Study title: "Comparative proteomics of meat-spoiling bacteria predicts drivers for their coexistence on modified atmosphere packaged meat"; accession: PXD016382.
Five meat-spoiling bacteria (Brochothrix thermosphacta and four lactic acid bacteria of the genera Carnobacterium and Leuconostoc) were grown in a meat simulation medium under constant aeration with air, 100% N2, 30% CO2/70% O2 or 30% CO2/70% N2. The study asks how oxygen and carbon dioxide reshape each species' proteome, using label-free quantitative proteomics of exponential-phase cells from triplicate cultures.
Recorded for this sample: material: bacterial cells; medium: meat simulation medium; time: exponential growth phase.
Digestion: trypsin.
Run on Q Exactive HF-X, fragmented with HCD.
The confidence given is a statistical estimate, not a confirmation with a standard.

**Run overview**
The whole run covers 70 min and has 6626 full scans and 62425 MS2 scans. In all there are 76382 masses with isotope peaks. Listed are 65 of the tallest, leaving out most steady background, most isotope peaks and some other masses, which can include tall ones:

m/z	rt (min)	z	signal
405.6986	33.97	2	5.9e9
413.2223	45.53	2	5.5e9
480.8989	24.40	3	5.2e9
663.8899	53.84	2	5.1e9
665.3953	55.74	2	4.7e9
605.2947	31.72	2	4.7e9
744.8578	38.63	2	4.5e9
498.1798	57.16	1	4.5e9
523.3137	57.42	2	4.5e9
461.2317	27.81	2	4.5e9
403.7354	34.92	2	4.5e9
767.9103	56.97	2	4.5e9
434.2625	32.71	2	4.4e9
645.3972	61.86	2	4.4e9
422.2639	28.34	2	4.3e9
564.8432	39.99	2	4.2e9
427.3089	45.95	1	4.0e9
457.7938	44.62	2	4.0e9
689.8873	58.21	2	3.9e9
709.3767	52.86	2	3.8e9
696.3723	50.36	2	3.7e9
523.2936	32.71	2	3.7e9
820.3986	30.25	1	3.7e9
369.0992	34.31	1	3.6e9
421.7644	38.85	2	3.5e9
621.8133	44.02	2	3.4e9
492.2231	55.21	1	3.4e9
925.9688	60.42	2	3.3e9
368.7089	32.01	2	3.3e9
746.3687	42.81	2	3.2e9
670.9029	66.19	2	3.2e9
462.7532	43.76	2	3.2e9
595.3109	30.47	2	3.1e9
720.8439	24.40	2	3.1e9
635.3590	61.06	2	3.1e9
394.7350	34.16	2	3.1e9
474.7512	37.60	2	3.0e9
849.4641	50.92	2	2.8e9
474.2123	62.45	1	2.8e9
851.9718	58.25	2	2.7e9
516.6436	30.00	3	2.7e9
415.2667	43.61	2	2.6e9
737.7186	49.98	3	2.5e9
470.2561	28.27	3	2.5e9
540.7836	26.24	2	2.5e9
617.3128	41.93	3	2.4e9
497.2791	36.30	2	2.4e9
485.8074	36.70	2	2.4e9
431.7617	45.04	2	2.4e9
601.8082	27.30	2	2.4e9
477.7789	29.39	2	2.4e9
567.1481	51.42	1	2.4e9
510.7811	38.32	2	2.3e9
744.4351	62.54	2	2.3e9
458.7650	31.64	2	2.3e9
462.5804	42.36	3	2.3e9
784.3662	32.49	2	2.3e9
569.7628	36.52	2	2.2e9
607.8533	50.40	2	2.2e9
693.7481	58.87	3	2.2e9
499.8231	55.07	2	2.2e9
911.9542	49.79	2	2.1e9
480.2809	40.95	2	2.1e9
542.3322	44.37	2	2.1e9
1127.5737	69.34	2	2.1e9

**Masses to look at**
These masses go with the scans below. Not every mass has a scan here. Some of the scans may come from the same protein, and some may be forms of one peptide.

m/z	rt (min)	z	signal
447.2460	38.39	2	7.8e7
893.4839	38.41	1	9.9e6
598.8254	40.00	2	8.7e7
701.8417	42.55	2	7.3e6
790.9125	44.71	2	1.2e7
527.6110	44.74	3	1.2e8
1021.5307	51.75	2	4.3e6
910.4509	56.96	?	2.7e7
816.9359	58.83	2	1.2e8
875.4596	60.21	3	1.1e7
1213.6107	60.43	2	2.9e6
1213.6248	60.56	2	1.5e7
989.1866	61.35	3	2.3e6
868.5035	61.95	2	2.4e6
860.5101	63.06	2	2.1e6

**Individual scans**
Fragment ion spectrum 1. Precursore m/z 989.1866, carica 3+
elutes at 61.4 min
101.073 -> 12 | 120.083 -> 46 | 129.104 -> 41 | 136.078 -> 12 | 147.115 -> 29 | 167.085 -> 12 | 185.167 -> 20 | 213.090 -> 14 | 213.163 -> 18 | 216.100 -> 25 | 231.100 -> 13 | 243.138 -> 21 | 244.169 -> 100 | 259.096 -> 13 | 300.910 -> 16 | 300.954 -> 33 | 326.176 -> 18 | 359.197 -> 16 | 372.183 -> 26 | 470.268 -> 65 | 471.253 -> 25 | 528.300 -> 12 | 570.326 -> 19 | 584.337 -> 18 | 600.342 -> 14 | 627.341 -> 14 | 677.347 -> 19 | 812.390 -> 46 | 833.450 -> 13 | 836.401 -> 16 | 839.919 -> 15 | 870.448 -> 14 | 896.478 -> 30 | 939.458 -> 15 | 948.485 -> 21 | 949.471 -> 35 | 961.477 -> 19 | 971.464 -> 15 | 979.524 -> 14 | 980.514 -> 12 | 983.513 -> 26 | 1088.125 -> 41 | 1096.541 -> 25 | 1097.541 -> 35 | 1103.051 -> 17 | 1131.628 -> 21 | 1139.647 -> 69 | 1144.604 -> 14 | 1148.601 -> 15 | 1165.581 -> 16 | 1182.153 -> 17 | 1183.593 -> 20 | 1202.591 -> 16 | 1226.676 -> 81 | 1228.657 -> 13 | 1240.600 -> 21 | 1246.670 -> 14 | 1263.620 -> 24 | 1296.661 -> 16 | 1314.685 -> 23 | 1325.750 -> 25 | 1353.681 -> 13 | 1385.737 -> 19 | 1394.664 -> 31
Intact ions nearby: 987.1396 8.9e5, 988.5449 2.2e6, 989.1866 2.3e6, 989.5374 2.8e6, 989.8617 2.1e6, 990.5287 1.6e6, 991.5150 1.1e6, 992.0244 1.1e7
Marked peaks:
101.07  imm. Q
120.08  imm. F
129.10  y1-H2O
147.12  y1
216.10  internal GAS
244.17  y2
326.18  internal LDP
359.20  y3
470.27  internal IQLD
570.33  y10++
600.34  y5
677.35  b12++
812.39  b15-NH3++
836.40  b7
870.45  b16++
949.47  b8
983.51  parent-NH3+++
1096.54  b9
1139.65  y10
1165.58  b10-H2O
1183.59  b22++
1226.68  y11
1296.66  b11
1325.75  y12
1353.68  b12
Sequence: KQTESDFLFSIGASQ[Deamidated]VSPLSEIQLDPK
ID confidence: 0.65
Alternative assignments: KQTESDFLFSIGASQVSPLSEIQLDPK with an M+1 precursor (0.25)

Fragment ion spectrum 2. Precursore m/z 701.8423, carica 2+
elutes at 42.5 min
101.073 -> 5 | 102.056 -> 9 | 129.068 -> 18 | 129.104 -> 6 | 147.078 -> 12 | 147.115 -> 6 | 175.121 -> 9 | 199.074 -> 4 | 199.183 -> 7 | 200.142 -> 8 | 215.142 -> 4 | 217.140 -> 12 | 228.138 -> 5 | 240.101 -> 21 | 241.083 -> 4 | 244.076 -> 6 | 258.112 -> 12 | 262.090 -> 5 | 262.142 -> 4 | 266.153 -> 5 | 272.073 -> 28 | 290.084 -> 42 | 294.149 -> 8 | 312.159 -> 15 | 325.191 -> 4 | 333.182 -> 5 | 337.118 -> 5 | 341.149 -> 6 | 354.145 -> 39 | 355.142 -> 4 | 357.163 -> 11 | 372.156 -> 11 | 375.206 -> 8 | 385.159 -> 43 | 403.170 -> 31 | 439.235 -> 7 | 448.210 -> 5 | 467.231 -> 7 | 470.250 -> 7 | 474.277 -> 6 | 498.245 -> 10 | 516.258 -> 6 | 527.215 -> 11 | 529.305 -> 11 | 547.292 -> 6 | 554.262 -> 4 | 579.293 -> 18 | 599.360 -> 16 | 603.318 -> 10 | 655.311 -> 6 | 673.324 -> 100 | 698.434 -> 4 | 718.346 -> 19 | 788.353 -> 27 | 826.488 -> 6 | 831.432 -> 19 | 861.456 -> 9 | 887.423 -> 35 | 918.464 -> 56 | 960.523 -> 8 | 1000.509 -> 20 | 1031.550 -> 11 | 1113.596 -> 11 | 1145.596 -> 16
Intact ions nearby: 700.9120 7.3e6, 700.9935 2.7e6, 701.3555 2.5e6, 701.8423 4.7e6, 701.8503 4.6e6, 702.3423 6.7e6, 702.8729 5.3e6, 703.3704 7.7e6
Marked peaks:
101.07  internal GA-CO
102.06  a1
129.07  internal GA
129.10  y1-H2O
147.12  y1
262.09  a2
262.14  y2
272.07  b2-H2O
290.08  b2
312.16  internal VDP
333.18  y3
341.15  internal DPGA
385.16  b3-H2O
403.17  b3
448.21  y4
498.25  b4-H2O
516.26  b4
527.22  internal PGADAD
655.31  y7-H2O
673.32  y7
788.35  y8
887.42  y9
1000.51  y10
1113.60  y11
Sequence: EC[Carbamidomethyl]LIVDPGADADK
ID confidence: 0.99
Looks chimeric with: EQNLSLDEVAER (2+), giving y1 175.12, b2 258.11, b3 372.16, y3 375.21, y4 474.28, y5 603.32, y6 718.35, y7 831.43, y8 918.46, y9 1031.55, y10 1145.60

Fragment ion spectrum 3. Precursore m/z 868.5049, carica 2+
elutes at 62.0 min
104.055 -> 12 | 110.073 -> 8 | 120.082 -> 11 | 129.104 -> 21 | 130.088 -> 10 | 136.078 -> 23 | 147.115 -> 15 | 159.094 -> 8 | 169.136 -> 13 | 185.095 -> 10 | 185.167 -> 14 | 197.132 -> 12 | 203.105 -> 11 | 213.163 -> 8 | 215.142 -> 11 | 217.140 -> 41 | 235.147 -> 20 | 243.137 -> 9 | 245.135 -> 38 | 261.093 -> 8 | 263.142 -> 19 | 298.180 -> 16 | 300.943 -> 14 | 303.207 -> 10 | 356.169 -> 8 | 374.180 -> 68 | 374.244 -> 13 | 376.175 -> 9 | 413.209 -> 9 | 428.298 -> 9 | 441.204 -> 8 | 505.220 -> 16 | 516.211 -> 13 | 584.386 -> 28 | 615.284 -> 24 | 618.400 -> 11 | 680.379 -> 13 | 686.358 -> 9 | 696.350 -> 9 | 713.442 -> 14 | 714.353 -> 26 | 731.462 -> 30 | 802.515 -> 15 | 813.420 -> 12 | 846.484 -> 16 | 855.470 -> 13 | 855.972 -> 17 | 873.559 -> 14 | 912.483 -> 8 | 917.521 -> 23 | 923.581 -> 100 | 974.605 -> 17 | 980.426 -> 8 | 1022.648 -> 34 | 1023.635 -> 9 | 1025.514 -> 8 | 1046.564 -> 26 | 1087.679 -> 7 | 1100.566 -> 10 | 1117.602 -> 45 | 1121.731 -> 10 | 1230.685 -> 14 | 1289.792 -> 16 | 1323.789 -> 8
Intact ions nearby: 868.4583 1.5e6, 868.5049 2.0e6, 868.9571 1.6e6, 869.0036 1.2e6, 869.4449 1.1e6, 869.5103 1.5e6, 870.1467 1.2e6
Marked peaks:
159.09  imm. W
169.14  a2
197.13  b2
413.21  b4
615.28  b5
686.36  a6
696.35  b6-H2O
713.44  y7
714.35  b6
813.42  b7
923.58  y9
1022.65  y10
1121.73  y11
1323.79  y12
Sequence: VPSEW[Oxidation]VVPLPAGLSLR
ID confidence: 0.40
Alternative assignments: none of these (0.60)

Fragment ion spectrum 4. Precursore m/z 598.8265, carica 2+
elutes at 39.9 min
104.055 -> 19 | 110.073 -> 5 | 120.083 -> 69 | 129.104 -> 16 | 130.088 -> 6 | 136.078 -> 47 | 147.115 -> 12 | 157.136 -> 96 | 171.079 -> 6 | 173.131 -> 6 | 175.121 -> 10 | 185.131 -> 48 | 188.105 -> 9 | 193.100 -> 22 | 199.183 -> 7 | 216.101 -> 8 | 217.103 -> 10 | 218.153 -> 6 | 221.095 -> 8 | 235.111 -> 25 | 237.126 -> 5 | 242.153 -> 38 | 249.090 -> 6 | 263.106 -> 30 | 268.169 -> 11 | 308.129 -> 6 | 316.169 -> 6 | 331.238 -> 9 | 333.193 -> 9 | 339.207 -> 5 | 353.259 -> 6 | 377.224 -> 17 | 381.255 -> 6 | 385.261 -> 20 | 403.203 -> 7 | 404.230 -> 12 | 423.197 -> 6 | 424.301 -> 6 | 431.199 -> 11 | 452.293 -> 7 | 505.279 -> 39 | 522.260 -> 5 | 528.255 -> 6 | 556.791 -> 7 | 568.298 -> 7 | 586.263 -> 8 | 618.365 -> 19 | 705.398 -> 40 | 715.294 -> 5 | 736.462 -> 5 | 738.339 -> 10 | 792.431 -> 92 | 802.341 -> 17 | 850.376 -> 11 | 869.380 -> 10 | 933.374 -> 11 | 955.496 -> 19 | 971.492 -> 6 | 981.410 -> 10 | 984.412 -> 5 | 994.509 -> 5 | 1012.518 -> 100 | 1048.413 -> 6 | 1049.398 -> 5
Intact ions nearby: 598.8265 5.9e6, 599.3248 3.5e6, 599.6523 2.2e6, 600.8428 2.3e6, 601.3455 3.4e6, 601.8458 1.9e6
Marked peaks:
136.08  imm. Y
157.14  a2
175.12  y1
185.13  b2
193.10  internal GY-CO
221.10  internal GY
242.15  b3
308.13  internal GYS
316.17  y3-NH3
333.19  y3
404.23  y4
505.28  y5
618.37  y6
705.40  y7
792.43  y8
955.50  y9
994.51  y10-H2O
1012.52  y10
Sequence: ALGYSSITAGTR
ID confidence: 0.99
Looks chimeric with: FDMSEYM[Oxidation]EK (2+), giving y1 147.12, b2 263.11, y3 423.20, y4 586.26, y6 802.34, y8 1048.41

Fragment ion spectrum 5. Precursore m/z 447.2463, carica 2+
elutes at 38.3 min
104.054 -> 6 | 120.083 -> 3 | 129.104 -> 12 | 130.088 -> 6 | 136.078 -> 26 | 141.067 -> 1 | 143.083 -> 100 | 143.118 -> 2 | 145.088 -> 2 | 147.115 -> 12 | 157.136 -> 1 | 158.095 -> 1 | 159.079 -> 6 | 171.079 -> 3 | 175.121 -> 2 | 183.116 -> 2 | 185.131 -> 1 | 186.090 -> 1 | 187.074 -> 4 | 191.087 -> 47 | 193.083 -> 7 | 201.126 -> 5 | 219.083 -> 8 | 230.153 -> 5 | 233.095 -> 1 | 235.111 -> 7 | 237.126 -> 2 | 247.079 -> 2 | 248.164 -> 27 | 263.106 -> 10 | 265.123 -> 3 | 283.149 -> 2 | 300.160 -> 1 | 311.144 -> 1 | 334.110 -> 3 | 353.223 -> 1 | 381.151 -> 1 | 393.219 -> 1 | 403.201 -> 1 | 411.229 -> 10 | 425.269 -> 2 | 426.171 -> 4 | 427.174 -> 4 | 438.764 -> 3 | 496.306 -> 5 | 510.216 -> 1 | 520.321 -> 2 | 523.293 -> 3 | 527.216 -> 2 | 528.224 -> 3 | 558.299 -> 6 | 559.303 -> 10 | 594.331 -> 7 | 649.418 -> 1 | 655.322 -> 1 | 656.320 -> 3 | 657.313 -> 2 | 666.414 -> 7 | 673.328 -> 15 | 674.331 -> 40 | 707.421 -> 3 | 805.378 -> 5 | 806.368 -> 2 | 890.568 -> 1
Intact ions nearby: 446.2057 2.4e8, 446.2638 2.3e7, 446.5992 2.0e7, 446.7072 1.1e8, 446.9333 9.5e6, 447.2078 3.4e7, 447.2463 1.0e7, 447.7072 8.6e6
Marked peaks:
120.08  imm. F
129.10  y1-H2O
130.09  y1-NH3
147.12  y1
159.08  a2
187.07  b2
230.15  y2-H2O
248.16  y2
300.16  b3
523.29  y4
594.33  y5
707.42  y6
Sequence: DALAFQTK
ID confidence: 0.99

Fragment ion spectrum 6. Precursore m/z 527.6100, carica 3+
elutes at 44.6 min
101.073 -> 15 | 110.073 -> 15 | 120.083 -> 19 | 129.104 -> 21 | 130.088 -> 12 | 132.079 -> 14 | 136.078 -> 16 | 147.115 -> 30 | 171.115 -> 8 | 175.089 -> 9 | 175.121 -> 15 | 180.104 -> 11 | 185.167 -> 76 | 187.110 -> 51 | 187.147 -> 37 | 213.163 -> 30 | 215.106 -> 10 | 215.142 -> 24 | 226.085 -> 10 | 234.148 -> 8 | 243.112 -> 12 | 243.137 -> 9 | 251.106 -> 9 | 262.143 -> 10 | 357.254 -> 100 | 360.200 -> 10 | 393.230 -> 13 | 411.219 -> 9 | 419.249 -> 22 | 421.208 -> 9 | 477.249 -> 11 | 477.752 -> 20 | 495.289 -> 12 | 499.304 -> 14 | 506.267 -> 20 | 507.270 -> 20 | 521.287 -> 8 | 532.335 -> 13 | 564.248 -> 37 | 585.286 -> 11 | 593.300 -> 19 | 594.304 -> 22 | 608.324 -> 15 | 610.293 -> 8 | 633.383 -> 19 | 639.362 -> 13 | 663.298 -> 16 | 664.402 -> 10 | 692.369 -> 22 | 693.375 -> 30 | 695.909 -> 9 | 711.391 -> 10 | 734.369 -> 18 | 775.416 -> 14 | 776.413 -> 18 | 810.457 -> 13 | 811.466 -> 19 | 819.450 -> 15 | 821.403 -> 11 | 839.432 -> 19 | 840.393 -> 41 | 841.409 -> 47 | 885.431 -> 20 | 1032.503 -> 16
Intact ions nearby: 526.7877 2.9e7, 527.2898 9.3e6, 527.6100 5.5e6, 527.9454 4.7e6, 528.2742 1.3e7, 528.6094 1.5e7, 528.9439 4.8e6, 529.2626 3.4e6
Marked peaks:
101.07  imm. Q
110.07  imm. H
120.08  imm. F
136.08  imm. Y
171.12  b2
175.12  y1
393.23  y3
521.29  y4
585.29  y10++
608.32  y5
734.37  y13++
885.43  y8
1032.50  y9
Sequence: LGIQHFGGYSQFAR
ID confidence: 0.90
Looks chimeric with: VLM[Oxidation]VSPFDK (2+), giving y1 147.12, b2 213.16, y2 262.14, b3 360.20, y4 506.27, y5 593.30, y6 692.37

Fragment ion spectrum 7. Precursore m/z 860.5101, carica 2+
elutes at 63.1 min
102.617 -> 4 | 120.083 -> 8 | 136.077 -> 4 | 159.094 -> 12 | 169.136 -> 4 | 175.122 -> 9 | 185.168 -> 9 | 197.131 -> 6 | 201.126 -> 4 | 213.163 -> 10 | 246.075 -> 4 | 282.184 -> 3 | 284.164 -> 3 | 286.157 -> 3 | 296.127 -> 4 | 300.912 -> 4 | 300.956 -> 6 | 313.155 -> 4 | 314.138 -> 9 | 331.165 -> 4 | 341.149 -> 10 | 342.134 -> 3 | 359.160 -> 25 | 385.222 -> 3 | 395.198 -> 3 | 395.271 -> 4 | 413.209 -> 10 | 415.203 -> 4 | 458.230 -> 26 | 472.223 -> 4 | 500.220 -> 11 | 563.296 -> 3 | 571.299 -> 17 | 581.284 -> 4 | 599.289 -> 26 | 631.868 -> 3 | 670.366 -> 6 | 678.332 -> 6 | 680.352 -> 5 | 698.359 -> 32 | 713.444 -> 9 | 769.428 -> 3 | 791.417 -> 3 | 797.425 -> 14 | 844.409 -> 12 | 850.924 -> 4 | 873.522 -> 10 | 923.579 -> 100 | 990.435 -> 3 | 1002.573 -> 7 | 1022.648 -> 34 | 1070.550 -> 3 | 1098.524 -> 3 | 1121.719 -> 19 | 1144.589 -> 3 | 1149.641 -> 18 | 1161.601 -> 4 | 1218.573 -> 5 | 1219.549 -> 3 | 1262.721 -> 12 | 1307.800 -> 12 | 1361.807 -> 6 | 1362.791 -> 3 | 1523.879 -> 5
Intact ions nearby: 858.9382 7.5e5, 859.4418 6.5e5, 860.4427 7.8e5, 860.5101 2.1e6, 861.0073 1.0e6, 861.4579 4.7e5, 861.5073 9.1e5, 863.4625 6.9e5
Marked peaks:
159.09  imm. W
169.14  a2
175.12  y1
197.13  b2
201.13  internal LS
282.18  internal LPA
284.16  b3
286.16  internal WV
296.13  internal PSE-H2O
314.14  internal PSE
395.20  b4-H2O
413.21  b4
415.20  internal EWV
500.22  internal PSEW
571.30  a5
581.28  b5-H2O
599.29  b5
670.37  a6
680.35  b6-H2O
698.36  b6
713.44  y7
797.43  b7
923.58  y9
1022.65  y10
1121.72  y11
1307.80  y12
1523.88  y14
Sequence: VPSEWVVPLPAGLSLR
ID confidence: 0.90

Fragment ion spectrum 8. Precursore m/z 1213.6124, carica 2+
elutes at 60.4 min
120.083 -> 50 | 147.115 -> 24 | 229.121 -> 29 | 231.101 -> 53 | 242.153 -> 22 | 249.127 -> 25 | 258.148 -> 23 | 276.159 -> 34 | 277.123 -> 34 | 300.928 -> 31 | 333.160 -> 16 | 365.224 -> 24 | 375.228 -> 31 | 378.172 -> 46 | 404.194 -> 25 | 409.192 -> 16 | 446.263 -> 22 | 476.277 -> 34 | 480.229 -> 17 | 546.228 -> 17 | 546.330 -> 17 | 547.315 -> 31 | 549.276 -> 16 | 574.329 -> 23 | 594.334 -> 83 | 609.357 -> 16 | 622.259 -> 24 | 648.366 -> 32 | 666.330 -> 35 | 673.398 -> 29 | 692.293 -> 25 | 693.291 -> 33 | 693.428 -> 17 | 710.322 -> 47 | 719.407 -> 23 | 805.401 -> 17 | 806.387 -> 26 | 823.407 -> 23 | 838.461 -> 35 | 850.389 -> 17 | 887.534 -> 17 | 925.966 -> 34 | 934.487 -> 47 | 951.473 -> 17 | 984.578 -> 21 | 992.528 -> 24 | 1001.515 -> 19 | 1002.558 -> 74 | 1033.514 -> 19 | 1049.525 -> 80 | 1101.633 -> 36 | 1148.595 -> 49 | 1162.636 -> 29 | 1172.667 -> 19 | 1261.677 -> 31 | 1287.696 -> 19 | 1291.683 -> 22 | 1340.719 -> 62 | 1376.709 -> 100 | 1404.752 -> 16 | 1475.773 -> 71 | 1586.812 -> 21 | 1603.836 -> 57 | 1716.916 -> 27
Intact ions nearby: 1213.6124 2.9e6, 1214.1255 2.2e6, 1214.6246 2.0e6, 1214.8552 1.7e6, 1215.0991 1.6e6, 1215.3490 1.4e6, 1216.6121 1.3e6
Marked peaks:
120.08  imm. F
147.12  y1
229.12  internal DL
231.10  b2
242.15  internal LQ
249.13  internal EF-CO
258.15  y2-H2O
276.16  y2
277.12  internal EF
333.16  internal FNA
375.23  y3
378.17  b3
409.19  internal FFN
476.28  y4
480.23  internal FFNA
547.32  y5
622.26  b5-NH3
648.37  y6
693.29  b6-NH3
710.32  b6
719.41  y7
805.40  b7-H2O
806.39  b7-NH3
823.41  b7
934.49  y9
951.47  b8
1033.51  b9-NH3
1049.53  y10
1148.60  y11
1261.68  y12
1376.71  y13
1475.77  y14
1586.81  y15-NH3
1603.84  y15
1716.92  y16
Sequence: TEFFNALQVDLVDSQATATVEK
ID confidence: 0.90

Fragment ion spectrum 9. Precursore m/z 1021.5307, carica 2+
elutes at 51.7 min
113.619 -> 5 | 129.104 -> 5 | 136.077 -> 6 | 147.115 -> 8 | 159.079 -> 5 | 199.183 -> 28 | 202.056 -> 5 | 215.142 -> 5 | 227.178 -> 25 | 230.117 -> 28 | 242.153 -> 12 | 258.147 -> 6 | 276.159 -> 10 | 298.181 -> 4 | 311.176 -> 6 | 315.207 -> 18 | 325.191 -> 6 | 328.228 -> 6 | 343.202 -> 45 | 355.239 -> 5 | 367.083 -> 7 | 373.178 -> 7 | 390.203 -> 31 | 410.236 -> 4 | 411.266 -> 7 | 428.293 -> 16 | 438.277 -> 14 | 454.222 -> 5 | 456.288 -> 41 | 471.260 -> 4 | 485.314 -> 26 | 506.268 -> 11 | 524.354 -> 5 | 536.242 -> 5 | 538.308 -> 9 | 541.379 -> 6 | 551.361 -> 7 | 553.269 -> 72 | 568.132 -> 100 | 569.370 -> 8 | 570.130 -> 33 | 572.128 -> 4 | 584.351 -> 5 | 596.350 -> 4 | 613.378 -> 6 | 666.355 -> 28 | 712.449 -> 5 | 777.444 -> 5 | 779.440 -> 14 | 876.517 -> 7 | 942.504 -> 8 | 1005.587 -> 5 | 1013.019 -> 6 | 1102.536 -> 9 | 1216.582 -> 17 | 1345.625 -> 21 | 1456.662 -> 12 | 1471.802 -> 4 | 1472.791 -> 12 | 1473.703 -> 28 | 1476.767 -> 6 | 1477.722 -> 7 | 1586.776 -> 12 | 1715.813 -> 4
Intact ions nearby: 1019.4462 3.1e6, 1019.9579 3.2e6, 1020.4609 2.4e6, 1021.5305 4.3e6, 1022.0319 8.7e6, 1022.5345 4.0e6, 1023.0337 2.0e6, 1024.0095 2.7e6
Marked peaks:
129.10  y1-H2O
136.08  imm. Y
147.12  y1
159.08  internal TG
199.18  a2
215.14  internal LT
227.18  b2
230.12  internal TGA
242.15  internal IQ
258.15  y2-H2O
276.16  y2
328.23  b3
343.20  internal LTGA
373.18  y3-NH3
390.20  y3
428.29  a5
438.28  b5-H2O
456.29  b5
536.24  y4-NH3
541.38  a6
551.36  b6-H2O
553.27  y4
569.37  b6
666.36  y5
779.44  y6
942.50  y7
1013.02  parent-NH3++
1102.54  y8
1216.58  y9
1345.63  y10
1456.66  y11-NH3
1586.78  y12
Sequence: ILTGAIQENC[Carbamidomethyl]YLIYNEK
ID confidence: 0.99

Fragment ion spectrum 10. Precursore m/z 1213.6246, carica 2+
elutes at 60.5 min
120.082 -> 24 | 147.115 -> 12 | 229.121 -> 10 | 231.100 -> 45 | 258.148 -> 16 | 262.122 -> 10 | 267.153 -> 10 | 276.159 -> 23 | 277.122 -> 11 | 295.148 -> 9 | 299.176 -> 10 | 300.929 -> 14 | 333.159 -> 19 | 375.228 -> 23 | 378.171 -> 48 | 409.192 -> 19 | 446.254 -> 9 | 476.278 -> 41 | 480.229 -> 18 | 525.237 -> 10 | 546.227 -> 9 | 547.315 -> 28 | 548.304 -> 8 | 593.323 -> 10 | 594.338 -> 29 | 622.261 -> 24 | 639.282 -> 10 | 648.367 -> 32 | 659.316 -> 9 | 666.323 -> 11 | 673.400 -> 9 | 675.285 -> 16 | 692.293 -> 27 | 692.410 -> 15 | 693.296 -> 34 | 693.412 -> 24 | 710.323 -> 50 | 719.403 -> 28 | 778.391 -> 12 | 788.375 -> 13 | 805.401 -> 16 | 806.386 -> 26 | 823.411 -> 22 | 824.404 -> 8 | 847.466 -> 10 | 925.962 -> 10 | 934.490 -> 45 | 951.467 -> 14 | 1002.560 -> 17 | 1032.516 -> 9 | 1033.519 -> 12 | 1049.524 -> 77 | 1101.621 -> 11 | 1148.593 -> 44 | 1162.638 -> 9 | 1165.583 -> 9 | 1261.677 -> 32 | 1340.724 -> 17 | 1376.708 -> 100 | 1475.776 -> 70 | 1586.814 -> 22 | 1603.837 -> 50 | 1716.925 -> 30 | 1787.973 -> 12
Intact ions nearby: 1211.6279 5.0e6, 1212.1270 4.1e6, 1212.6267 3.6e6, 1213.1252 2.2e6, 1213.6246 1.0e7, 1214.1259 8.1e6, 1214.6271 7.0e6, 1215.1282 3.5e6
The same precursor as scan 8 and at about the same time. The peaks in common include that scan's y9, y10, y11, y12, y13, y14, y15 and y16.
Marked peaks:
120.08  imm. F
147.12  y1
229.12  internal DL
231.10  b2
258.15  y2-H2O
262.12  internal FN
267.15  internal FF-CO
276.16  y2
277.12  internal EF
295.15  internal FF
299.18  internal NAL
333.16  internal FNA
375.23  y3
378.17  b3
409.19  internal FFN
476.28  y4
480.23  internal FFNA
525.24  b4
547.32  y5
622.26  b5-NH3
639.28  b5
648.37  y6
693.30  b6-NH3
710.32  b6
719.40  y7
805.40  b7-H2O
806.39  b7-NH3
823.41  b7
847.47  y8
934.49  y9
951.47  b8
1033.52  b9-NH3
1049.52  y10
1148.59  y11
1261.68  y12
1376.71  y13
1475.78  y14
1586.81  y15-NH3
1603.84  y15
1716.93  y16
1787.97  y17
Sequence: TEFFNALQVDLVDSQATATVEK
ID confidence: 0.99

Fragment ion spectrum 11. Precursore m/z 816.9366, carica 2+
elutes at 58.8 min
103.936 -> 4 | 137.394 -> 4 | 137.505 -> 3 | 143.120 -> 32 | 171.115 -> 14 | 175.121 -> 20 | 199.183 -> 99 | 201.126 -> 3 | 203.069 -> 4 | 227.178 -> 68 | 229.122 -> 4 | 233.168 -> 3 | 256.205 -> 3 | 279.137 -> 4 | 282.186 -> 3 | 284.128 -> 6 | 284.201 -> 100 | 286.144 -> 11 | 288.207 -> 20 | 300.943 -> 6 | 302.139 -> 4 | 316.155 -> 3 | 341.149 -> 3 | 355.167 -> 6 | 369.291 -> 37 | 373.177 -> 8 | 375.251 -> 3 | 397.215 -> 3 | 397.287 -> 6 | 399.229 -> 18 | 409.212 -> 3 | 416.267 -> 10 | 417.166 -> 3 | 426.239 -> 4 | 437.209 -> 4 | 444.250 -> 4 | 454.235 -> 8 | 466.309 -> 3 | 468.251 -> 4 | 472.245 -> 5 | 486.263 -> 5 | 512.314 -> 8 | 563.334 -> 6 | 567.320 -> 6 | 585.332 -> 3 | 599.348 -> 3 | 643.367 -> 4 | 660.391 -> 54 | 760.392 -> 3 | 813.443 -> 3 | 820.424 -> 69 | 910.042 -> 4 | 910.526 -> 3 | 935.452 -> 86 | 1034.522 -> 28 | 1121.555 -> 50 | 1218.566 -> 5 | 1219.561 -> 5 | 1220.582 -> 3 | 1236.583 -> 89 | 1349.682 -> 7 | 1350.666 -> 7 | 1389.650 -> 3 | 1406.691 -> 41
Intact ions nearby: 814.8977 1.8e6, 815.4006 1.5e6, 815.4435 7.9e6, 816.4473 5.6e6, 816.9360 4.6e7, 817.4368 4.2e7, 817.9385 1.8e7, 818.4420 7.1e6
Marked peaks:
143.12  internal LG-CO
171.12  internal LG
175.12  y1
199.18  a2
201.13  internal ID-CO
203.07  internal DS
227.18  b2
229.12  internal ID
256.21  a3
284.13  internal DSV-H2O
284.20  b3
286.14  internal GID
288.21  y2
302.14  internal DSV
316.16  internal IDS
369.29  a4
373.18  internal GIDS
397.29  b4
399.23  internal LGID
416.27  y3
417.17  internal DSVD
512.31  b5
563.33  y4
599.35  b6
643.37  y5-NH3
660.39  y5
760.39  y13++
813.44  b8
820.42  y6
935.45  y7
1034.52  y8
1121.56  y9
1218.57  y10-H2O
1219.56  y10-NH3
1236.58  y10
1406.69  y12
Sequence: LLGIDSVDC[Carbamidomethyl]PFQLR
ID confidence: 0.99

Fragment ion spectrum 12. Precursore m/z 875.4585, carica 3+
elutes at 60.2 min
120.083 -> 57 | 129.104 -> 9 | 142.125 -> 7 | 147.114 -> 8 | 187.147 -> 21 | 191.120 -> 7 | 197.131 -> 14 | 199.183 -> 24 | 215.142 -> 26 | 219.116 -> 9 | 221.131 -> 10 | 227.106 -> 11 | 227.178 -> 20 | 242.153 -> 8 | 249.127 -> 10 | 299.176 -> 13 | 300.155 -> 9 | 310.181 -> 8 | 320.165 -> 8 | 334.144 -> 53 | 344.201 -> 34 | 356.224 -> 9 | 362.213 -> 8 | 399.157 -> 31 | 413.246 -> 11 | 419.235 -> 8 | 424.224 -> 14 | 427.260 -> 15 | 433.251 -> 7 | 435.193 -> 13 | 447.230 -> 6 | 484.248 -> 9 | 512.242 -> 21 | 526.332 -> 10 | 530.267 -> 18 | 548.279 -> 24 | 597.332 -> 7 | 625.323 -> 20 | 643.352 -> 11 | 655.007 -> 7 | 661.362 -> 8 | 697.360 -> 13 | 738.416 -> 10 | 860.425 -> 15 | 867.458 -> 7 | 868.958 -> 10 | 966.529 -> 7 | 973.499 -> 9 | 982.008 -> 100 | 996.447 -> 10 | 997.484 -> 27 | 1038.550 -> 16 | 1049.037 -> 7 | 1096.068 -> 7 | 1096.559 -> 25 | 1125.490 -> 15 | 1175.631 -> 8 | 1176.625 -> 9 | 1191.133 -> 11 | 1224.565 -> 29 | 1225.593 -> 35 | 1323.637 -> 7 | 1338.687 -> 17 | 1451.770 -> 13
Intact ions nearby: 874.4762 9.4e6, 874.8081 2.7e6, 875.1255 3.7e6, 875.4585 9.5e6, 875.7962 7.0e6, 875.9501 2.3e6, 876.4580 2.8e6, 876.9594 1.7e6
Marked peaks:
120.08  imm. F
129.10  y1-H2O
147.11  y1
187.15  a2
191.12  internal FA-CO
197.13  b2-H2O
199.18  internal IL-CO
215.14  b2
219.12  internal FA
221.13  internal TF-CO
227.11  internal PE
227.18  internal IL
249.13  internal TF
310.18  y2
320.17  internal TFA
334.14  internal FAD
344.20  b3-H2O
356.22  internal LIE
362.21  b3
399.16  internal PEGD
424.22  y3
433.25  b4
435.19  internal TFAD
447.23  internal FADL
512.24  internal PEGDI
530.27  b5-H2O
548.28  b5
625.32  internal PEGDIL
643.35  b6-H2O
661.36  b6
697.36  y6
860.43  y7
868.96  y15++
973.50  y17-NH3++
982.01  y17++
997.48  y8
1038.55  y18++
1096.07  y19++
1096.56  y9
1225.59  y10
1338.69  y11
1451.77  y12
Sequence: LTFADLPEGDILIEVHYSSVNYK with an M+1 precursor
ID confidence: 0.99

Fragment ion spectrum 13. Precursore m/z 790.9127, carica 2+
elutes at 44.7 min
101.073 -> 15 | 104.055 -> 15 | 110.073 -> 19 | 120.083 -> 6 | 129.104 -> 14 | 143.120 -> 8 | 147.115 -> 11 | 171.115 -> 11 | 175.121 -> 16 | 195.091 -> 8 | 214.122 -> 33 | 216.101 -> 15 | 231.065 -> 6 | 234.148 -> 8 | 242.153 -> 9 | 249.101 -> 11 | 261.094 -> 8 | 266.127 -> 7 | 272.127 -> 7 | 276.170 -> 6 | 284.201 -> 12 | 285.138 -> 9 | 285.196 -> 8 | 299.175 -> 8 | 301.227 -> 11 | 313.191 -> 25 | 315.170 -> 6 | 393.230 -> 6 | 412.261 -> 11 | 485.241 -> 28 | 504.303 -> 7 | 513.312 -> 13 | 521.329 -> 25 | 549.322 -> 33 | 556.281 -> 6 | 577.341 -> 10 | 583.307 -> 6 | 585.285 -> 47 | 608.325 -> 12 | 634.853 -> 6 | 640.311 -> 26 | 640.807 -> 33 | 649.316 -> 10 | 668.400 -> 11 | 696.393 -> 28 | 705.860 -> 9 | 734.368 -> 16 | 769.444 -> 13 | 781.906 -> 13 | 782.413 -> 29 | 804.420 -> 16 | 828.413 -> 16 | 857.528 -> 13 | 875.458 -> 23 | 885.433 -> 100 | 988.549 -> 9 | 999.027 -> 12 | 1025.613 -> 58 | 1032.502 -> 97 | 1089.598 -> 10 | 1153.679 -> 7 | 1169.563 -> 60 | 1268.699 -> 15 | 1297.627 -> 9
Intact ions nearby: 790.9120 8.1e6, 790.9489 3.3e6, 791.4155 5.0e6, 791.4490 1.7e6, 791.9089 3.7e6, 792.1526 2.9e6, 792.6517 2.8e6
Same neutral mass as scan 6, in a different charge state and at about the same time. Recurring here: scan 6's b2, y1, y3, y5, y8, y9, y10++ and y13++.
Marked peaks:
101.07  imm. Q
110.07  imm. H
120.08  imm. F
143.12  a2
171.12  b2
175.12  y1
216.10  internal SQ
242.15  internal IQ
266.13  internal QH
284.20  b3
285.14  internal HF
299.18  internal GIQ
393.23  y3
412.26  b4
521.33  a5
549.32  b5
585.29  y10++
608.33  y5
640.31  y11-H2O++
640.81  y11-NH3++
649.32  y11++
668.40  a6
696.39  b6
705.86  y12++
734.37  y13++
781.91  parent-H2O++
828.41  y7
885.43  y8
1032.50  y9
1169.56  y10
1297.63  y11
Sequence: LGIQHFGGYSQFAR
ID confidence: 0.99

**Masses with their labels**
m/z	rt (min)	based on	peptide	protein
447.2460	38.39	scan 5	DALAFQTK	Oxidoreductase (A0AAW9K2N1)
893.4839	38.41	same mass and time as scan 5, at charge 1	DALAFQTK	Oxidoreductase (A0AAW9K2N1)
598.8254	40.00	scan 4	ALGYSSITAGTR	Oxidoreductase (A0AAW9K2N1)
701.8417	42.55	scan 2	EC[Carbamidomethyl]LIVDPGADADK	MBL fold metallo-hydrolase (A0AAW9JZ04)
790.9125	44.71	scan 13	LGIQHFGGYSQFAR	Oxidoreductase (A0AAW9K2N1)
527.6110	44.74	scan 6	LGIQHFGGYSQFAR	Oxidoreductase (A0AAW9K2N1)
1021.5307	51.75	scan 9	ILTGAIQENC[Carbamidomethyl]YLIYNEK	MBL fold metallo-hydrolase (A0AAW9JZ04)
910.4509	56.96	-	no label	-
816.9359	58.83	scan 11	LLGIDSVDC[Carbamidomethyl]PFQLR	Oxidoreductase (A0AAW9K2N1)
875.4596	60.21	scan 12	LTFADLPEGDILIEVHYSSVNYK with an M+1 precursor	Oxidoreductase (A0AAW9K2N1)
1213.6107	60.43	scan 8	TEFFNALQVDLVDSQATATVEK	Oxidoreductase (A0AAW9K2N1)
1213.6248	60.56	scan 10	TEFFNALQVDLVDSQATATVEK	Oxidoreductase (A0AAW9K2N1)
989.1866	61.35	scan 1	KQTESDFLFSIGASQ[Deamidated]VSPLSEIQLDPK (uncertain)	Oxidoreductase (A0AAW9K2N1)
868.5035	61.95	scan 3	VPSEW[Oxidation]VVPLPAGLSLR (only a guess)	Oxidoreductase (A0AAW9K2N1), if the peptide is right
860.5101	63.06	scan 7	VPSEWVVPLPAGLSLR	Oxidoreductase (A0AAW9K2N1)

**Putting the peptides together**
- Scans 1, 4, 5, 6, 7, 8, 10, 11, 12 and 13: 8 peptides of Oxidoreductase (RAK27_09915, A0AAW9K2N1). These scans cover residues 2-54, 94-123, 173-211 and 269-282 of its 332 residues. Scan 3 may belong here too.
- Scans 2 and 9: 2 peptides of MBL fold metallo-hydrolase (RAK27_09310, A0AAW9JZ04). These scans cover residues 7-36 of its 205 residues.